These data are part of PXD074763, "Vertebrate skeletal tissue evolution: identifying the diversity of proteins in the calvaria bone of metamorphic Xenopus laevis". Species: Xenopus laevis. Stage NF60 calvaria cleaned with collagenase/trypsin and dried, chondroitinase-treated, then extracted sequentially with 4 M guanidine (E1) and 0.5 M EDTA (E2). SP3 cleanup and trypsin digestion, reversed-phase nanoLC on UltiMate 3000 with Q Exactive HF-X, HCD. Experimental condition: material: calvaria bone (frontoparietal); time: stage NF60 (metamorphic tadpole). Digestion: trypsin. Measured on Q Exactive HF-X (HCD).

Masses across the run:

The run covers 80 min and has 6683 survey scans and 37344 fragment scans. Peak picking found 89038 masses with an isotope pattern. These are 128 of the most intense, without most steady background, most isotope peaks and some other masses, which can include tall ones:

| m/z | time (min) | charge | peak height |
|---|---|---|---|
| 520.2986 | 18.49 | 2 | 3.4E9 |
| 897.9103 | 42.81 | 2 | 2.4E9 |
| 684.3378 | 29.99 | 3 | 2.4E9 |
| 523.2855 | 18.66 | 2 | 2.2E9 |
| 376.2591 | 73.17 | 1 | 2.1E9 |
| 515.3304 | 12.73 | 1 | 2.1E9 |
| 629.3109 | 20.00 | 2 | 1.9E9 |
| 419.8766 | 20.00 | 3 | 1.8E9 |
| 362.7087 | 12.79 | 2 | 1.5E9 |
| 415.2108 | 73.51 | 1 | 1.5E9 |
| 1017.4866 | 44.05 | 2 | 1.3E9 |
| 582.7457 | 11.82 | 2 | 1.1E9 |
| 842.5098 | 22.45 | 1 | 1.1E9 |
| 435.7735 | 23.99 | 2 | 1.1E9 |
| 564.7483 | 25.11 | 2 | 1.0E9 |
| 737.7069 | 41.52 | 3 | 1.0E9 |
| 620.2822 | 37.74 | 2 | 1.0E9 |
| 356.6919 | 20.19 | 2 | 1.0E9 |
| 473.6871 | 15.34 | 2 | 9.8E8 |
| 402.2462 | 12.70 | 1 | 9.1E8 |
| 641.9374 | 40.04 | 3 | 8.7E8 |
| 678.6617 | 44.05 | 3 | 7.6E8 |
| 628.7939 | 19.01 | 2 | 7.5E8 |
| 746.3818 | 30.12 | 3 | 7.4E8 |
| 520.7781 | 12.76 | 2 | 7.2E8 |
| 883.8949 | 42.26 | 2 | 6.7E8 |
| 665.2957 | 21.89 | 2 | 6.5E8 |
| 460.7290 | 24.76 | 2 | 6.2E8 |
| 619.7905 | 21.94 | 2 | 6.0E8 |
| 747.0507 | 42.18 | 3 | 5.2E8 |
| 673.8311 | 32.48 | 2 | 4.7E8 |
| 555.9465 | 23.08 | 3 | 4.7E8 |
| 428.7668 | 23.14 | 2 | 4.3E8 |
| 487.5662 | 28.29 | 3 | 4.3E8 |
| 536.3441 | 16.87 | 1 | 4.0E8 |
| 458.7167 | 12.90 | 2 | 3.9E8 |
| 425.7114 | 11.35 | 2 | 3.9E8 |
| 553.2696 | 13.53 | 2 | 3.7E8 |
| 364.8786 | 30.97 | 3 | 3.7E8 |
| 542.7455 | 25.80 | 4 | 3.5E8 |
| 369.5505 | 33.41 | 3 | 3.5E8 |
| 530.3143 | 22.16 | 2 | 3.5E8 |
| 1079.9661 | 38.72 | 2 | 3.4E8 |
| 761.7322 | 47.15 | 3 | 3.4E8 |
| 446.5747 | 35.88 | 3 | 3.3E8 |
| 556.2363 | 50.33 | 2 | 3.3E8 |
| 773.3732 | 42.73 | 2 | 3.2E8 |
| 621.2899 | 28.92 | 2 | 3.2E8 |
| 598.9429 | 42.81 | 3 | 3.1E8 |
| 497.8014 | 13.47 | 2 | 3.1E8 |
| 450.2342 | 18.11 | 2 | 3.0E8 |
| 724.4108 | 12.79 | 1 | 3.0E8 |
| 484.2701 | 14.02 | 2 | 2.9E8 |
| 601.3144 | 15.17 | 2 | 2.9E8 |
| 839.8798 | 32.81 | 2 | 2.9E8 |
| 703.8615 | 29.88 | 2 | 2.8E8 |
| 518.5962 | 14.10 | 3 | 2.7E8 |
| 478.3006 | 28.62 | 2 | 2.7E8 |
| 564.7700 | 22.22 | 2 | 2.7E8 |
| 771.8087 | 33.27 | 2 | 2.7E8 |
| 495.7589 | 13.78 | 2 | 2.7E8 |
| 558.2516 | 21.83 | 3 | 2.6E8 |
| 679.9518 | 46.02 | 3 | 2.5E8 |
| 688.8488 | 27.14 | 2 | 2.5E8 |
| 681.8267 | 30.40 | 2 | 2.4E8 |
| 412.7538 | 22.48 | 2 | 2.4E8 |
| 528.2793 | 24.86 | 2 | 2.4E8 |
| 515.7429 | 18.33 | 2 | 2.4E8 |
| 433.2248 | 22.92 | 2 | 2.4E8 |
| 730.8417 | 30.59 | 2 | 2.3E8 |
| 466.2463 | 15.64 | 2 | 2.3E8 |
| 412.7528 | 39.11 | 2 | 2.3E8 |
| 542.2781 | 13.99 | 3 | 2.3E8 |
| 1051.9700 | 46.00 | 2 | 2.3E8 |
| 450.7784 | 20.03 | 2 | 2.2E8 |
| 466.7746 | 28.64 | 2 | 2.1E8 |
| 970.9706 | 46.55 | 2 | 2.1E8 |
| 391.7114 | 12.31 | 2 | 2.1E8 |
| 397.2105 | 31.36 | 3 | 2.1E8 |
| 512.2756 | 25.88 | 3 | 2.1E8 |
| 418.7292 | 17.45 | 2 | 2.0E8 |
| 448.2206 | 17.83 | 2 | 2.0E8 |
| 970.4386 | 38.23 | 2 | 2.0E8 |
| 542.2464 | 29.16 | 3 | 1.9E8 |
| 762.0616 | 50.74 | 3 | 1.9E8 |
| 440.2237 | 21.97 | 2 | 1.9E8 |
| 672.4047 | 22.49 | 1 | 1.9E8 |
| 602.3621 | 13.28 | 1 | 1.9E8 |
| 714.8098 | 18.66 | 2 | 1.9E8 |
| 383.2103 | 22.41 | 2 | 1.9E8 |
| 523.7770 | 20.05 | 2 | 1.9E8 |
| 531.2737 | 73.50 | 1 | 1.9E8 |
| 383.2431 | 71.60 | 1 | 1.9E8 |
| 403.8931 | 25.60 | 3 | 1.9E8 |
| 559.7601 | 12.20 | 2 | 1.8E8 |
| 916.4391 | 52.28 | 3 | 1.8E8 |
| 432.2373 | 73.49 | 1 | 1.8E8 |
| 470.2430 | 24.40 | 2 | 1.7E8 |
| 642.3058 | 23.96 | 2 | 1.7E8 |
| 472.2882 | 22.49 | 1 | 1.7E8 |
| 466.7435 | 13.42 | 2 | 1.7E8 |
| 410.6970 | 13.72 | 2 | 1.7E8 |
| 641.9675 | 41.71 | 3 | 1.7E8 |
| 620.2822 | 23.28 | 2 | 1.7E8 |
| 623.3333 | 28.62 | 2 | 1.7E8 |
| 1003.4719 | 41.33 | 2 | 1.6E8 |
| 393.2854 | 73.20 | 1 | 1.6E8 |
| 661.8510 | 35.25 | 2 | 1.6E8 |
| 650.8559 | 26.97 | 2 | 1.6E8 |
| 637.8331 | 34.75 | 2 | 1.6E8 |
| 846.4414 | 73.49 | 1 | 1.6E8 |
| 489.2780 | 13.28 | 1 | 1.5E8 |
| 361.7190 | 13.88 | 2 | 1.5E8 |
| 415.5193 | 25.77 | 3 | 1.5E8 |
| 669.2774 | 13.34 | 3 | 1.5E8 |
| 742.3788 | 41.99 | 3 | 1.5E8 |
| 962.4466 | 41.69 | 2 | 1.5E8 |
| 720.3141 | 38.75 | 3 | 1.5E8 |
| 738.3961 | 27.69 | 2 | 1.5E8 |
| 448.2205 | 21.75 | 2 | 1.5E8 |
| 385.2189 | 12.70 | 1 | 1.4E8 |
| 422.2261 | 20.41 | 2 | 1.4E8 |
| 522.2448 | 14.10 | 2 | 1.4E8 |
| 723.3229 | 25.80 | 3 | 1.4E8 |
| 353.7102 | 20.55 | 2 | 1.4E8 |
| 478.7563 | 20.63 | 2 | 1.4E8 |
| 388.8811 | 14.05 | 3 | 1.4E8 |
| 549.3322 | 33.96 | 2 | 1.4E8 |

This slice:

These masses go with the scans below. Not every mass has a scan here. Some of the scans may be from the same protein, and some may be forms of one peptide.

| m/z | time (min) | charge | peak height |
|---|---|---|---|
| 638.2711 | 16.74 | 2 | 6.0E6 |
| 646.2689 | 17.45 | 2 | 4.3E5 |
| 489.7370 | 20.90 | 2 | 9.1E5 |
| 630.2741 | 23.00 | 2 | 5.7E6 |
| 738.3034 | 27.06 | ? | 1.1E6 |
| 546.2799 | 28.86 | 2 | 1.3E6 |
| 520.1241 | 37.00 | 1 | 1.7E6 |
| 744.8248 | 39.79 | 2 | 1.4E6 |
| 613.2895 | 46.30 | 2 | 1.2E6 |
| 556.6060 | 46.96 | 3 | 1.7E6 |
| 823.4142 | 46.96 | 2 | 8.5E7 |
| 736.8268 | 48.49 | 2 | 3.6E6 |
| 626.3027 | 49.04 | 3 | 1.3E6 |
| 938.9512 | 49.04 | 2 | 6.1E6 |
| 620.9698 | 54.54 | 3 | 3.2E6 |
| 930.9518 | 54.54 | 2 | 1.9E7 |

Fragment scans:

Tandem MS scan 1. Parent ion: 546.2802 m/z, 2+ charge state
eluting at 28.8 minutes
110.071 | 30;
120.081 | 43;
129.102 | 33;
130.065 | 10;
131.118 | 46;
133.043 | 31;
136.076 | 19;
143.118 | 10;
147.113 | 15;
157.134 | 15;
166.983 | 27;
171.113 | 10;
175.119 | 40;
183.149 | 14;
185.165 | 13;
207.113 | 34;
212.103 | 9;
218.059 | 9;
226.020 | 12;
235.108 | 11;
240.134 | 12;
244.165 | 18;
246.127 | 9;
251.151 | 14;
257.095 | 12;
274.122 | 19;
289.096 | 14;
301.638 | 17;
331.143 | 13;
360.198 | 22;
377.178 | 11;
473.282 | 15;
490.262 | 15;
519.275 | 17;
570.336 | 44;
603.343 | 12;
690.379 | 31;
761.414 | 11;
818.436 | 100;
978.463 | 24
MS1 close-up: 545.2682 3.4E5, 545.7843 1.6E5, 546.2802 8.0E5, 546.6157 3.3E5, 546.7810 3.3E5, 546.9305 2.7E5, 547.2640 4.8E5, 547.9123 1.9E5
Proposed peptides: {"LC[+57.0215]GASLLSDR": 0.90, "LC[+57.0215]GASLISDR": 0.10}
Source protein: Prothrombin (f2.L, Q4QR53)
Peaks accounted for (best match): y8 (818.44), y1 (175.12), y6 (690.38), immonium C(cam) (133.04), y9 (978.46), b2 (274.12), y4 (490.26), internal-C[+57.0215]GA (289.10), b3 (331.14), y5 (603.34), y7 (761.41), y3 (377.18), a2 (246.13)

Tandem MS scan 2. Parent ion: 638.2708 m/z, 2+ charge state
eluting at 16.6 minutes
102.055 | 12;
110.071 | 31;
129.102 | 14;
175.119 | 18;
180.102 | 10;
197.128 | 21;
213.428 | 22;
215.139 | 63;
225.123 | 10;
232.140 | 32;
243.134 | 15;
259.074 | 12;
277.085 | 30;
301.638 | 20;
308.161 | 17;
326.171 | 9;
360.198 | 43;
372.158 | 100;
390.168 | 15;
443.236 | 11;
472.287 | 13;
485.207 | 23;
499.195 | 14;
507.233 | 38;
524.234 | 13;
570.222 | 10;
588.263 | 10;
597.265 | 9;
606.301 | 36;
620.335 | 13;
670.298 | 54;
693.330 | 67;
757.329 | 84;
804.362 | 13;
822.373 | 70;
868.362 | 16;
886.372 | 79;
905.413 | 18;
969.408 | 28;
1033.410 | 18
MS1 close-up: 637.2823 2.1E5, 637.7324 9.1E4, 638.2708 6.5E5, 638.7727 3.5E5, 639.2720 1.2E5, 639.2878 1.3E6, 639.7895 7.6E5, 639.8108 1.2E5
Proposed peptides: {"ELM[+15.9949]ESYM[+15.9949]QGR": 0.99}
Source protein: Prothrombin (f2.L, Q4QR53)
Peaks accounted for: b3-H2O (372.16), y6 (757.33), y7 (886.37), y7-CH4SO (822.37), y6-CH4SO (693.33), a2 (215.14), y5 (670.30), y3 (360.20), y4 (507.23), y5-CH4SO (606.30), y2 (232.14), internal-M[+15.9949]E (277.09), y8-CH4SO (969.41), y8 (1033.41), y1 (175.12), y7-H2O (868.36), b2 (243.13), b3 (390.17), a1 (102.06), internal-M[+15.9949]E-H2O (259.07), y4-CH4SO (443.24), b2-H2O (225.12), b3-CH4SO (326.17)

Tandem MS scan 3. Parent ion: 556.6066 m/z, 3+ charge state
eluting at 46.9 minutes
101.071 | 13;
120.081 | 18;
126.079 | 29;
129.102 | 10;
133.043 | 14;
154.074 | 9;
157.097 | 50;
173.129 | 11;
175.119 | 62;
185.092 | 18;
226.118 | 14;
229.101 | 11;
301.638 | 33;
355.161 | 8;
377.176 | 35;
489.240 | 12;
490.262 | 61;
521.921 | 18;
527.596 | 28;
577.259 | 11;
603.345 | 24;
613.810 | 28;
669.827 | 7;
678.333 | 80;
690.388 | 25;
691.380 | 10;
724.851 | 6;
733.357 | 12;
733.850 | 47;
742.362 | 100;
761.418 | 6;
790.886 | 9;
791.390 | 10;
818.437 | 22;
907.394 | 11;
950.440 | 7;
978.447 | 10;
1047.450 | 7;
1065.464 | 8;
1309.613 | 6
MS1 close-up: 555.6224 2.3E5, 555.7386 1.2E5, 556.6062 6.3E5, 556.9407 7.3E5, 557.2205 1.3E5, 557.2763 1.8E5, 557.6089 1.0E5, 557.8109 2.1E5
Relative to scan 1, the neutral mass is about 576.25 Da heavier. The peaks in common include that scan's y1, y3, y4, y5, y7 and y8. Shifted by that mass: that scan's b3 to 907.39 (b8 here).
Proposed peptides: {"SPQELLC[+57.0215]GASLLSDR with a sodium ion in place of a proton (+21.982 Da) (unlocalised)": 0.80, "SPQELLC[+57.0215]GASLISDR + a sodium ion in place of a proton (+21.982 Da) (site open)": 0.05}
Source protein: Prothrombin (f2.L, Q4QR53)
Peaks accounted for (best match): y13^2 (742.36), y12^2 (678.33), y1 (175.12), y4 (490.26), a2 (157.10), y13-NH3^2 (733.85), y3 (377.18), y14^3 (527.60), y5 (603.35), y8 (818.44), b2 (185.09), immonium C(cam) (133.04), internal-PQ (226.12), immonium Q (101.07), y13-H2O^2 (733.36), b5 (577.26), b8 (907.39), y14^2 M+1 (791.39), y14^2 (790.89), b10 (1065.46), y12-NH3^2 (669.83), b10-H2O (1047.45), y7 (761.42)

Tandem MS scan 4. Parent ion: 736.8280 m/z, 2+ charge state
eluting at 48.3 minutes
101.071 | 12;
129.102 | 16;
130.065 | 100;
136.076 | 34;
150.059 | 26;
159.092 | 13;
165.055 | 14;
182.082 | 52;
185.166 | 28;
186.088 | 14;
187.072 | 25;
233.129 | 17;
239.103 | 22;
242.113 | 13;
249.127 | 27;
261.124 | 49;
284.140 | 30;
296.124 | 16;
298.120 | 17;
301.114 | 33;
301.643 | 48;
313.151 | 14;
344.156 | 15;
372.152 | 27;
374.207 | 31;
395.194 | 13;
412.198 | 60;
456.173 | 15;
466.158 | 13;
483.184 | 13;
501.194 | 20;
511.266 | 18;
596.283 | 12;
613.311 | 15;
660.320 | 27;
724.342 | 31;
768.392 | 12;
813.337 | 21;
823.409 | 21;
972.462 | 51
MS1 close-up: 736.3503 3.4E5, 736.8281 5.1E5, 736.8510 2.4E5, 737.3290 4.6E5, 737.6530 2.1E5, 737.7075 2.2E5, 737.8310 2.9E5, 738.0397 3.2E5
Proposed peptides: {"GENAEPGSAPWQVM": 0.99}
Source protein: Prothrombin (f2.L, Q4QR53)
Peaks accounted for: internal-PWQ (412.20), y9 (972.46), b3 (301.11), y2 (249.13), y5 (660.32), b4 (372.15), y1 (150.06), b2 (187.07), b9 (813.34), b5 (501.19), internal-PWQV (511.27), a4 (344.16), internal-PGSA (313.15), internal-PGS (242.11), immonium W (159.09), b5-H2O (483.18), immonium Q (101.07), internal-PGSAPW (596.28)

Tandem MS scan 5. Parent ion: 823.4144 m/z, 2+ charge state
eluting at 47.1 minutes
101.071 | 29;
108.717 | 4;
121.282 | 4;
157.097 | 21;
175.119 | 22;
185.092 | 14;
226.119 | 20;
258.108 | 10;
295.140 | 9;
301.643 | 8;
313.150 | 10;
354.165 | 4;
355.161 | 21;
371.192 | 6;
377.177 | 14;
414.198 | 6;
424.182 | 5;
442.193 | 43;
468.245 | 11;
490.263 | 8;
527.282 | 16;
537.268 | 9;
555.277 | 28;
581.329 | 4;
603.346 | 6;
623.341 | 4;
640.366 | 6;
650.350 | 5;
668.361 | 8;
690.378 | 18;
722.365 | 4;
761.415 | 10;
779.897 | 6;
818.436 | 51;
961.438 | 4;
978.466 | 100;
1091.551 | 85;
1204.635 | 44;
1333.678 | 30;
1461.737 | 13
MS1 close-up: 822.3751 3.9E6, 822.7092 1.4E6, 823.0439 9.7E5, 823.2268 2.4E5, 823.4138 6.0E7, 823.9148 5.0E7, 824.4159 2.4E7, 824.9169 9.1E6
Compared with scan 1, the neutral mass is about 554.27 Da heavier. Recurring here: that scan's y1, y3, y4, y5, y6, y7, y8 and y9.
Proposed peptides: {"SPQELLC[+57.0215]GASLLSDR": 0.95, "SPQELLC[+57.0215]GASLISDR": 0.05}
Source protein: Prothrombin (f2.L, Q4QR53)
Peaks accounted for (best match): y9 (978.47), y10 (1091.55), y8 (818.44), y11 (1204.64), b4 (442.19), y12 (1333.68), immonium Q (101.07), b5 (555.28), y1 (175.12), internal-PQE (355.16), a2 (157.10), internal-PQ (226.12), y6 (690.38), a5 (527.28), y3 (377.18), b2 (185.09), y13 (1461.74), internal-PQEL (468.25), internal-QE (258.11), y7 (761.42), b3 (313.15), b3-H2O (295.14), b5-H2O (537.27), b6 (668.36), y4 (490.26), y14^2 (779.90), y5 (603.35), a4 (414.20), a6 (640.37), internal-QEL (371.19), b6-H2O (650.35), b4-H2O (424.18), y13-H2O^2 (722.37), y9-NH3 (961.44), internal-PQELL (581.33)

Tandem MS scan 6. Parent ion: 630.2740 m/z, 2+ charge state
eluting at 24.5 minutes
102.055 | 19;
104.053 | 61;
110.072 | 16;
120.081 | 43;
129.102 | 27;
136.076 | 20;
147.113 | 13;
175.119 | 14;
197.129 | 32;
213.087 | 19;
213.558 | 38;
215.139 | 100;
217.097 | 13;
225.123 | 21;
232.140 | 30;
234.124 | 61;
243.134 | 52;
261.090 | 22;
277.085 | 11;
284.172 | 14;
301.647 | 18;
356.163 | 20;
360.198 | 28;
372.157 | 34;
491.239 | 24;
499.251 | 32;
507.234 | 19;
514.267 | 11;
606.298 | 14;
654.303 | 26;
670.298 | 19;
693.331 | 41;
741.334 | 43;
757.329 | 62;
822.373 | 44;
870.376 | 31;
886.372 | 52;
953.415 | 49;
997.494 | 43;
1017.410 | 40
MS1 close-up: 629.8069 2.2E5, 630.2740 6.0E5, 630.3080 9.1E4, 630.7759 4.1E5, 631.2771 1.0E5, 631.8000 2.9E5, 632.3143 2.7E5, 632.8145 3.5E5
Relative to scan 2, the neutral mass is about 15.99 Da lighter. Shared peaks include scan 2's b2, y1, y2, y3, y4, y5, y6 and y7. Moved by the same mass: scan 2's y8 to 1017.41.
Proposed peptides: {"ELMESYM[+15.9949]QGR": 0.90, "ELM[+15.9949]ESYMQGR": 0.05}
Source protein: Prothrombin (f2.L, Q4QR53)
Peaks accounted for (best match): a2 (215.14), y6 (757.33), immonium M (104.05), b2 (243.13), y7 (886.37), y8-CH4SO (953.42), y7-CH4SO (822.37), y6-CH4SO (693.33), y8 (1017.41), y2 (232.14), y3 (360.20), internal-ME (261.09), b2-H2O (225.12), b3-H2O (356.16), immonium Y (136.08), a1 (102.06), y5 (670.30), y4 (507.23), y5-CH4SO (606.30), y1 (175.12)

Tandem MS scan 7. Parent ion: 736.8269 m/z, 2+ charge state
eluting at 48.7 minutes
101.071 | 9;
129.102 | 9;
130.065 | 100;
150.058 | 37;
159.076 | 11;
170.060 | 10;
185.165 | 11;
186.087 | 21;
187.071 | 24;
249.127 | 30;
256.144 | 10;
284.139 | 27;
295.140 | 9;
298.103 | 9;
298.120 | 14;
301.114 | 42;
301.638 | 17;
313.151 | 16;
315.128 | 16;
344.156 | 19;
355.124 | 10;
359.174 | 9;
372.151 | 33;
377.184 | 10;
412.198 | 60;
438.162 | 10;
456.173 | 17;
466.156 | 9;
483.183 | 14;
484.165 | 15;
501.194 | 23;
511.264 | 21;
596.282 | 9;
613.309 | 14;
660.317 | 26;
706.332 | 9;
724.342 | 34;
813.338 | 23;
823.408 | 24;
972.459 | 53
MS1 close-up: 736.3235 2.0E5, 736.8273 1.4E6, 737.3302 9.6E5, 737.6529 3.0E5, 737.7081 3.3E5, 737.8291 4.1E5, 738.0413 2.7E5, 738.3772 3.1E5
The same precursor as scan 4 and at about the same time. Recurring here: that scan's b3, b4, b5, b9, y1, y2, y5 and y9.
Proposed peptides: {"GENAEPGSAPWQVM": 0.99}
Source protein: Prothrombin (f2.L, Q4QR53)
Peaks accounted for: internal-PWQ (412.20), y9 (972.46), b3 (301.11), y1 (150.06), b4 (372.15), y2 (249.13), internal-PW (284.14), y5 (660.32), b2 (187.07), b9 (813.34), b5 (501.19), internal-NA (186.09), internal-PWQV (511.26), a4 (344.16), internal-PGSA (313.15), internal-ENA (315.13), b5-NH3 (484.17), b5-H2O (483.18), a2 (159.08), internal-PW-CO (256.14), y3 (377.18), b4-NH3 (355.12), internal-PGSAPW (596.28), immonium Q (101.07), y3-H2O (359.17)

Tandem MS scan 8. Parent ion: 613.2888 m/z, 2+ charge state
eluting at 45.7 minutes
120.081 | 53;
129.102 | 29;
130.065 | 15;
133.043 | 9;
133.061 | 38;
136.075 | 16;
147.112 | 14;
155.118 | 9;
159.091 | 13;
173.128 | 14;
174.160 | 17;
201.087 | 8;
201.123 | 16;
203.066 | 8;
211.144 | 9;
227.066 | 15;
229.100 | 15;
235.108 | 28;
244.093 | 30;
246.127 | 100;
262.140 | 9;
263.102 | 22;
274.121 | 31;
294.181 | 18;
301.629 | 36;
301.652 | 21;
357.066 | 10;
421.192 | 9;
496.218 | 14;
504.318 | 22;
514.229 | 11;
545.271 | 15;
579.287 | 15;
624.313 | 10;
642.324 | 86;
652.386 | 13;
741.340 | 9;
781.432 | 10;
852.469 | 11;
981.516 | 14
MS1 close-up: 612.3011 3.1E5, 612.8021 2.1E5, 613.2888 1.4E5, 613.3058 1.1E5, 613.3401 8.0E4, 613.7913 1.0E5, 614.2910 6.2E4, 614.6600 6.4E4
Proposed peptides: {"C[+57.0215]IFYPPWDK": 0.99}
Source protein: Prothrombin (f2.L, Q4QR53)
Peaks accounted for: a2 (246.13), y5 (642.32), immonium F (120.08), b2 (274.12), y1-H2O (129.10), immonium Y (136.08), y4 (545.27), internal-PPWD (496.22), y1 (147.11), immonium W (159.09), y5-H2O (624.31), a1 (133.04), b3 (421.19), y2 (262.14)

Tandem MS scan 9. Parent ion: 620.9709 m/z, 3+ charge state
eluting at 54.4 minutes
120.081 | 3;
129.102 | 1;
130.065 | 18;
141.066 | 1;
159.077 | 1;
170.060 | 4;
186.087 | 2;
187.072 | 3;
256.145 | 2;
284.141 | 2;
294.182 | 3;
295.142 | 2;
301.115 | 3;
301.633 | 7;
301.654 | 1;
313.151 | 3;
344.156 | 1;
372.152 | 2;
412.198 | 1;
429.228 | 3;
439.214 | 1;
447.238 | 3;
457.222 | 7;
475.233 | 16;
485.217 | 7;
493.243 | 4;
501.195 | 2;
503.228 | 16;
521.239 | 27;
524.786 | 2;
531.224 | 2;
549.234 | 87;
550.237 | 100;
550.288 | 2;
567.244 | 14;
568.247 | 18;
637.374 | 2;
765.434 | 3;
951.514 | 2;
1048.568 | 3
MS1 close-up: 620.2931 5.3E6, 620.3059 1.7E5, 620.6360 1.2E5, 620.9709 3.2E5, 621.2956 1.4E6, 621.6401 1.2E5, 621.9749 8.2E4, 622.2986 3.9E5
Relative to scan 4, this peptide measures about 388.25 Da heavier. Shared peaks include scan 4's b2, b3, b4 and b5. Moved by the same mass: that scan's y2 to 637.37 (y5 here), y5 to 1048.57 (y8 here).
Proposed peptides: {"GENAEPGSAPWQVMLFK": 0.90}
Source protein: Prothrombin (f2.L, Q4QR53)
Peaks accounted for: y8 (1048.57), y2 (294.18), b3 (301.12), immonium F (120.08), y6 (765.43), b2 (187.07), y8^2 (524.79), b5 (501.20), b4 (372.15), y5 (637.37), y7 (951.51), a4 (344.16), y1-H2O (129.10), a2 (159.08)

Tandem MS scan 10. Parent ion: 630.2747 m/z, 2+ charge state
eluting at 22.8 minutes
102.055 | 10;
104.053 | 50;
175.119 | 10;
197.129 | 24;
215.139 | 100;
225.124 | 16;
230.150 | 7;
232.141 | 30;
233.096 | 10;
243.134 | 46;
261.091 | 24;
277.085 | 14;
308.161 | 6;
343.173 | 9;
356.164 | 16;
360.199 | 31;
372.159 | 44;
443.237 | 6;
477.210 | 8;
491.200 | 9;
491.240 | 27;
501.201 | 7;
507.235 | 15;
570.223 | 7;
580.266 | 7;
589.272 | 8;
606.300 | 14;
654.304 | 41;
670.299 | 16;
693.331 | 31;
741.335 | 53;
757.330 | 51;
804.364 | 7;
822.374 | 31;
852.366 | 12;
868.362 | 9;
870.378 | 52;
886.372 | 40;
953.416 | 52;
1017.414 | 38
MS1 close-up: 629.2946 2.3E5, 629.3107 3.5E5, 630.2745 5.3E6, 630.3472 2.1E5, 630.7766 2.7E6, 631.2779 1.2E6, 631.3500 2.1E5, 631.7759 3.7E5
Same precursor as scan 6, but 2 min earlier. A modification may sit on another residue here, which would move the fragments between the two sites. Shared peaks include scan 6's b2, y1, y2, y3 and y8.
Proposed peptides: {"ELM[+15.9949]ESYMQGR": 0.75, "ELMESYM[+15.9949]QGR": 0.25}
Source protein: Prothrombin (f2.L, Q4QR53)
Peaks accounted for (best match): a2 (215.14), y6 (741.34), y8-CH4SO (953.42), y7 (870.38), immonium M (104.05), b2 (243.13), b3-H2O (372.16), y5 (654.30), y8 (1017.41), y3 (360.20), y2 (232.14), y4 (491.24), b2-H2O (225.12), internal-M[+15.9949]E (277.09), y7-H2O (852.37), y1 (175.12), a1 (102.06), y3-NH3 (343.17), b4-H2O (501.20)

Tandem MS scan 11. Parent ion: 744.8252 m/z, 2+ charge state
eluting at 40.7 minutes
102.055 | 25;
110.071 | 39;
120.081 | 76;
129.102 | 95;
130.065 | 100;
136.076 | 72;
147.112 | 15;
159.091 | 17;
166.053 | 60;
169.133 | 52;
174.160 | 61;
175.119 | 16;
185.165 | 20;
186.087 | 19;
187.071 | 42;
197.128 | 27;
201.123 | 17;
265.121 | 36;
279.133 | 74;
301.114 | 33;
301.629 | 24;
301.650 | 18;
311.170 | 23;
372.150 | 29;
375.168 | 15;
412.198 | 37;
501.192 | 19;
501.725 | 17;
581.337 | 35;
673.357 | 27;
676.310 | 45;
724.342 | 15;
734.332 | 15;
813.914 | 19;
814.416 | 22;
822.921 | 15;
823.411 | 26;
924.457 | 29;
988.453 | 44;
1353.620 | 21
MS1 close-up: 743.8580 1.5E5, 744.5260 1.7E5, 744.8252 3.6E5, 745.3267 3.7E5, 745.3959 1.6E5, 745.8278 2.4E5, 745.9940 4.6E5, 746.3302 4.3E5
Against scan 4, this peptide measures about 15.99 Da heavier. Recurring here: that scan's b2, b3, b4 and b5. Shifted by that mass: that scan's y1 to 166.05, y2 to 265.12, y5 to 676.31, y9 to 988.45.
Proposed peptides: {"GENAEPGSAPWQVM[+15.9949]": 0.99}
Source protein: Prothrombin (f2.L, Q4QR53)
Peaks accounted for: y1 (166.05), y5 (676.31), y9 (988.45), b2 (187.07), internal-PWQ (412.20), y2 (265.12), b3 (301.11), b4 (372.15), y9-CH4SO (924.46), immonium E (102.06), b5 (501.19), immonium W (159.09), y2-CH4SO (201.12), y3-H2O (375.17)

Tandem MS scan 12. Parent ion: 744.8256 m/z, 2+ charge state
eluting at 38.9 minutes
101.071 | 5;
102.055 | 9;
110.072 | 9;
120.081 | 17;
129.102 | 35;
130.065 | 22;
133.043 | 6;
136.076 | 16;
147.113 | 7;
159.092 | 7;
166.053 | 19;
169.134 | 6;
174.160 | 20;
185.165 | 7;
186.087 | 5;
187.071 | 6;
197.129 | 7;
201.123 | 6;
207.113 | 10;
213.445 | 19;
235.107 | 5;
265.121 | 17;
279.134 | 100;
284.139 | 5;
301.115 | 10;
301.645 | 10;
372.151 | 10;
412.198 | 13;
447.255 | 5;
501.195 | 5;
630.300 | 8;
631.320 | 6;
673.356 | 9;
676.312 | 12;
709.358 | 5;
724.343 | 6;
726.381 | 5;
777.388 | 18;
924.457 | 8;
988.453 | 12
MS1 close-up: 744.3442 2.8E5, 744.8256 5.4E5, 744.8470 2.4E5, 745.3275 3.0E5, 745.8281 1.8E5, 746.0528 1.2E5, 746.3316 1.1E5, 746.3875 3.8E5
The same precursor as scan 11, but 2 min earlier. Shared peaks include scan 11's b2, b3, b4, b5, y1, y2, y5 and y9.
Proposed peptides: {"GENAEPGSAPWQVM[+15.9949]": 0.99}
Source protein: Prothrombin (f2.L, Q4QR53)
Peaks accounted for: y1 (166.05), y2 (265.12), y9 (988.45), y5 (676.31), b4 (372.15), b3 (301.12), immonium E (102.06), y9-CH4SO (924.46), immonium W (159.09), y2-CH4SO (201.12), b2 (187.07), immonium Q (101.07), b5 (501.20)

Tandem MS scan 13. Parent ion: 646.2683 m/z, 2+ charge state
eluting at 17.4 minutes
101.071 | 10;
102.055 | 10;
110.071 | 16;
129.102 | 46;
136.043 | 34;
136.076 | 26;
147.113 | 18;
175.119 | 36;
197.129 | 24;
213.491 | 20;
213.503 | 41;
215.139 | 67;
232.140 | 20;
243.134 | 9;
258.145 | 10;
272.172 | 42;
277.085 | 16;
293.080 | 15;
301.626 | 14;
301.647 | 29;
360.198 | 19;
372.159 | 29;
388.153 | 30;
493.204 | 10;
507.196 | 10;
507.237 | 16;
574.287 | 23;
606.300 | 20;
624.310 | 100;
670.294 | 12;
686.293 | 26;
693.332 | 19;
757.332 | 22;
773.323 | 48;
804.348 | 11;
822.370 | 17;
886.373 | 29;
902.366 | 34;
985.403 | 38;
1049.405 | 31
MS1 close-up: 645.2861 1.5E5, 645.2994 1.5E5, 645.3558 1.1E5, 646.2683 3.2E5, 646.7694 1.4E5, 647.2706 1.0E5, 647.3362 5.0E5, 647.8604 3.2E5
Compared with scan 2, the neutral mass is about 15.99 Da heavier. Shared peaks include scan 2's b2, y1, y2 and y3. Shifted by that mass: scan 2's y5 to 686.29, y6 to 773.32, y7 to 902.37, y8 to 1049.41.
Proposed peptides: {"ELM[+15.9949]ESYM[+31.9898]QGR": 0.90}
Source protein: Prothrombin (f2.L, Q4QR53)
Peaks accounted for: a2 (215.14), y6 (773.32), y8-CH4SO (985.40), y1 (175.12), y7 (902.37), y8 (1049.41), b3-H2O (372.16), y5 (686.29), immonium Y (136.08), y2 (232.14), y3 (360.20), immonium Q (101.07), a1 (102.06), b2 (243.13)

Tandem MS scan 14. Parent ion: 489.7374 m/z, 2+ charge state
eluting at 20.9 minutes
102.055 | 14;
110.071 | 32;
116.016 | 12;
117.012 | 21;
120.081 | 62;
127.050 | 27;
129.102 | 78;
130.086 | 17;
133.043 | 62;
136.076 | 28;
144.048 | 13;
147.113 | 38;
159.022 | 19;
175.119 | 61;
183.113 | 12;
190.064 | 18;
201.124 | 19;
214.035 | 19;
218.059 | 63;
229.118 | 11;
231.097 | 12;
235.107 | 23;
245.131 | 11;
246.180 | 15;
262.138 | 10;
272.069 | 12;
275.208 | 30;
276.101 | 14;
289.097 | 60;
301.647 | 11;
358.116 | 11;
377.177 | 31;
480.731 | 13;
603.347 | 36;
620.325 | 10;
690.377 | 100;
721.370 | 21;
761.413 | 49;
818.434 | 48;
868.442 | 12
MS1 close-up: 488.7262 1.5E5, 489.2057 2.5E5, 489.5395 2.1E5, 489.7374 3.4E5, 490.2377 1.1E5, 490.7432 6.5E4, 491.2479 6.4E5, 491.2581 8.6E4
Relative to scan 1, this peptide measures about 113.09 Da lighter. Shared peaks include that scan's y1, y3, y5, y6, y7 and y8. Moved by the same mass: that scan's b3 to 218.06 (b2 here).
Proposed peptides: {"C[+57.0215]GASLLSDR": 0.90, "C[+57.0215]GASLISDR": 0.10}
Source protein: Prothrombin (f2.L, Q4QR53)
Peaks accounted for (best match): y6 (690.38), b2 (218.06), a1 (133.04), y1 (175.12), b3 (289.10), y7 (761.41), y8 (818.43), y5 (603.35), y3 (377.18), internal-SL (201.12), a2 (190.06), precursor-H2O^2 (480.73), internal-SL-H2O (183.11), b4-H2O (358.12)

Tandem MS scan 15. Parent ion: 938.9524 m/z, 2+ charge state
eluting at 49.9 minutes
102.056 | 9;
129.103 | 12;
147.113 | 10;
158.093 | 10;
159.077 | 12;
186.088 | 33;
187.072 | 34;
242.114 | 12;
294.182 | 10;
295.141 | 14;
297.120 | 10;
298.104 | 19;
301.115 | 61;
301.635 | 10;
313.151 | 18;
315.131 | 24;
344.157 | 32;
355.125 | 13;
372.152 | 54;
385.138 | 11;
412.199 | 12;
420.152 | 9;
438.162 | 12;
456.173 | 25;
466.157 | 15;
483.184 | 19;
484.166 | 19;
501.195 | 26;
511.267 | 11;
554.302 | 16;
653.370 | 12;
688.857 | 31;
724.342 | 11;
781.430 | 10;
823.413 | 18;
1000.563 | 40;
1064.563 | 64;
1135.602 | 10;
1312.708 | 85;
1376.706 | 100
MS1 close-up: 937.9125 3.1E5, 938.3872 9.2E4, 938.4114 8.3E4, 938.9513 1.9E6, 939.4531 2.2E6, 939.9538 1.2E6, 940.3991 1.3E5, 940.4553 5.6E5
Against scan 9, this peptide measures about 16.00 Da heavier. Recurring here: that scan's b2, b3, b4, b5 and y2. Moved by the same mass: scan 9's y5 to 653.37, y6 to 781.43, y8 to 1064.56.
Proposed peptides: {"GENAEPGSAPWQVM[+15.9949]LFK": 0.99}
Source protein: Prothrombin (f2.L, Q4QR53)
Peaks accounted for: y12 (1376.71), y12-CH4SO (1312.71), y8 (1064.56), b3 (301.12), b4 (372.15), y8-CH4SO (1000.56), b2 (187.07), internal-NA (186.09), a4 (344.16), y12^2 (688.86), b5 (501.20), internal-ENA (315.13), b5-NH3 (484.17), b5-H2O (483.18), internal-PGSA (313.15), y4 (554.30), b4-NH3 (355.13), internal-PWQ (412.20), a2 (159.08), y5 (653.37), internal-PGS (242.11), y1-H2O (129.10), internal-PWQV (511.27), y6 (781.43), y1 (147.11), internal-ENA-H2O (297.12), internal-NA-CO (158.09), y2 (294.18), y9 (1135.60), immonium E (102.06)

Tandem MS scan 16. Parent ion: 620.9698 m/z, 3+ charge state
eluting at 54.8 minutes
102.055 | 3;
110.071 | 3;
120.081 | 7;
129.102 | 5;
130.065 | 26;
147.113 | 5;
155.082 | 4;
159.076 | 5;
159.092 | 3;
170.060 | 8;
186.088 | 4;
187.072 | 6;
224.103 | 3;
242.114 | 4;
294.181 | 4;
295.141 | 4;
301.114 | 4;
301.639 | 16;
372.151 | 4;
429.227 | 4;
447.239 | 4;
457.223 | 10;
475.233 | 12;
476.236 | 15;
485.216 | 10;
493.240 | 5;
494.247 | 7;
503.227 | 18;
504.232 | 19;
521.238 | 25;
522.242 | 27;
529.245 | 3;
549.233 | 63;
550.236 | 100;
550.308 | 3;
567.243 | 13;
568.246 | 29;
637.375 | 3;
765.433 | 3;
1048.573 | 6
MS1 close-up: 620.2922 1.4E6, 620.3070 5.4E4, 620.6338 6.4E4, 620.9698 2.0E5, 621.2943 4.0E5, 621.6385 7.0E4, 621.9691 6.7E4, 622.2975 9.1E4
The same precursor as scan 9 and at about the same time. Recurring here: that scan's b2, b3, b4, y2, y5, y6 and y8.
Proposed peptides: {"GENAEPGSAPWQVMLFK": 0.90}
Source protein: Prothrombin (f2.L, Q4QR53)
Peaks accounted for: immonium F (120.08), b2 (187.07), y8 (1048.57), y1-H2O (129.10), y1 (147.11), a2 (159.08), b3 (301.11), b4 (372.15), y2 (294.18), immonium W (159.09), immonium E (102.06), y5 (637.38), y6 (765.43)

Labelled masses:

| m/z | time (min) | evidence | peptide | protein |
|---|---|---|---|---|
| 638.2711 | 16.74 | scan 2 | ELM[+15.9949]ESYM[+15.9949]QGR | f2.L |
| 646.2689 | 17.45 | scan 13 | ELM[+15.9949]ESYM[+31.9898]QGR | f2.L |
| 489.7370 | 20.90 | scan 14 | C[+57.0215]GASLLSDR | f2.L |
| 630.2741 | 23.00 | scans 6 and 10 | ELMESYM[+15.9949]QGR (site uncertain) | f2.L |
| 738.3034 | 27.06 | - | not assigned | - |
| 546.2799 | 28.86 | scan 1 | LC[+57.0215]GASLLSDR | f2.L |
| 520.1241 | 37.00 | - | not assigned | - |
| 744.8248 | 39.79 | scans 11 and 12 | GENAEPGSAPWQVM[+15.9949] | f2.L |
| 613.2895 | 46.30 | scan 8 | C[+57.0215]IFYPPWDK | f2.L |
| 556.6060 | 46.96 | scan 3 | SPQELLC[+57.0215]GASLLSDR plus a sodium ion in place of a proton (+21.982 Da), site not determined (I or L uncertain) | f2.L |
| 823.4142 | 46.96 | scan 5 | SPQELLC[+57.0215]GASLLSDR | f2.L |
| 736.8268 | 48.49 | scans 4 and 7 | GENAEPGSAPWQVM | f2.L |
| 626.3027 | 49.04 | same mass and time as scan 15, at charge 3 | GENAEPGSAPWQVM[+15.9949]LFK | f2.L |
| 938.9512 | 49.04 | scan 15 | GENAEPGSAPWQVM[+15.9949]LFK | f2.L |
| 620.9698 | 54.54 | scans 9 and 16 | GENAEPGSAPWQVMLFK | f2.L |
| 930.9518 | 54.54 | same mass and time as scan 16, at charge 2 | GENAEPGSAPWQVMLFK | f2.L |

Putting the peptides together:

- Scans 1, 2, 3, 4, 5, 6, 7, 8, 9, 10, 11, 12, 13, 14, 15 and 16: 7 peptides of Prothrombin (f2.L, Q4QR53). These scans cover residues 339-348, 352-368, 370-384 and 392-400 of its 607 residues.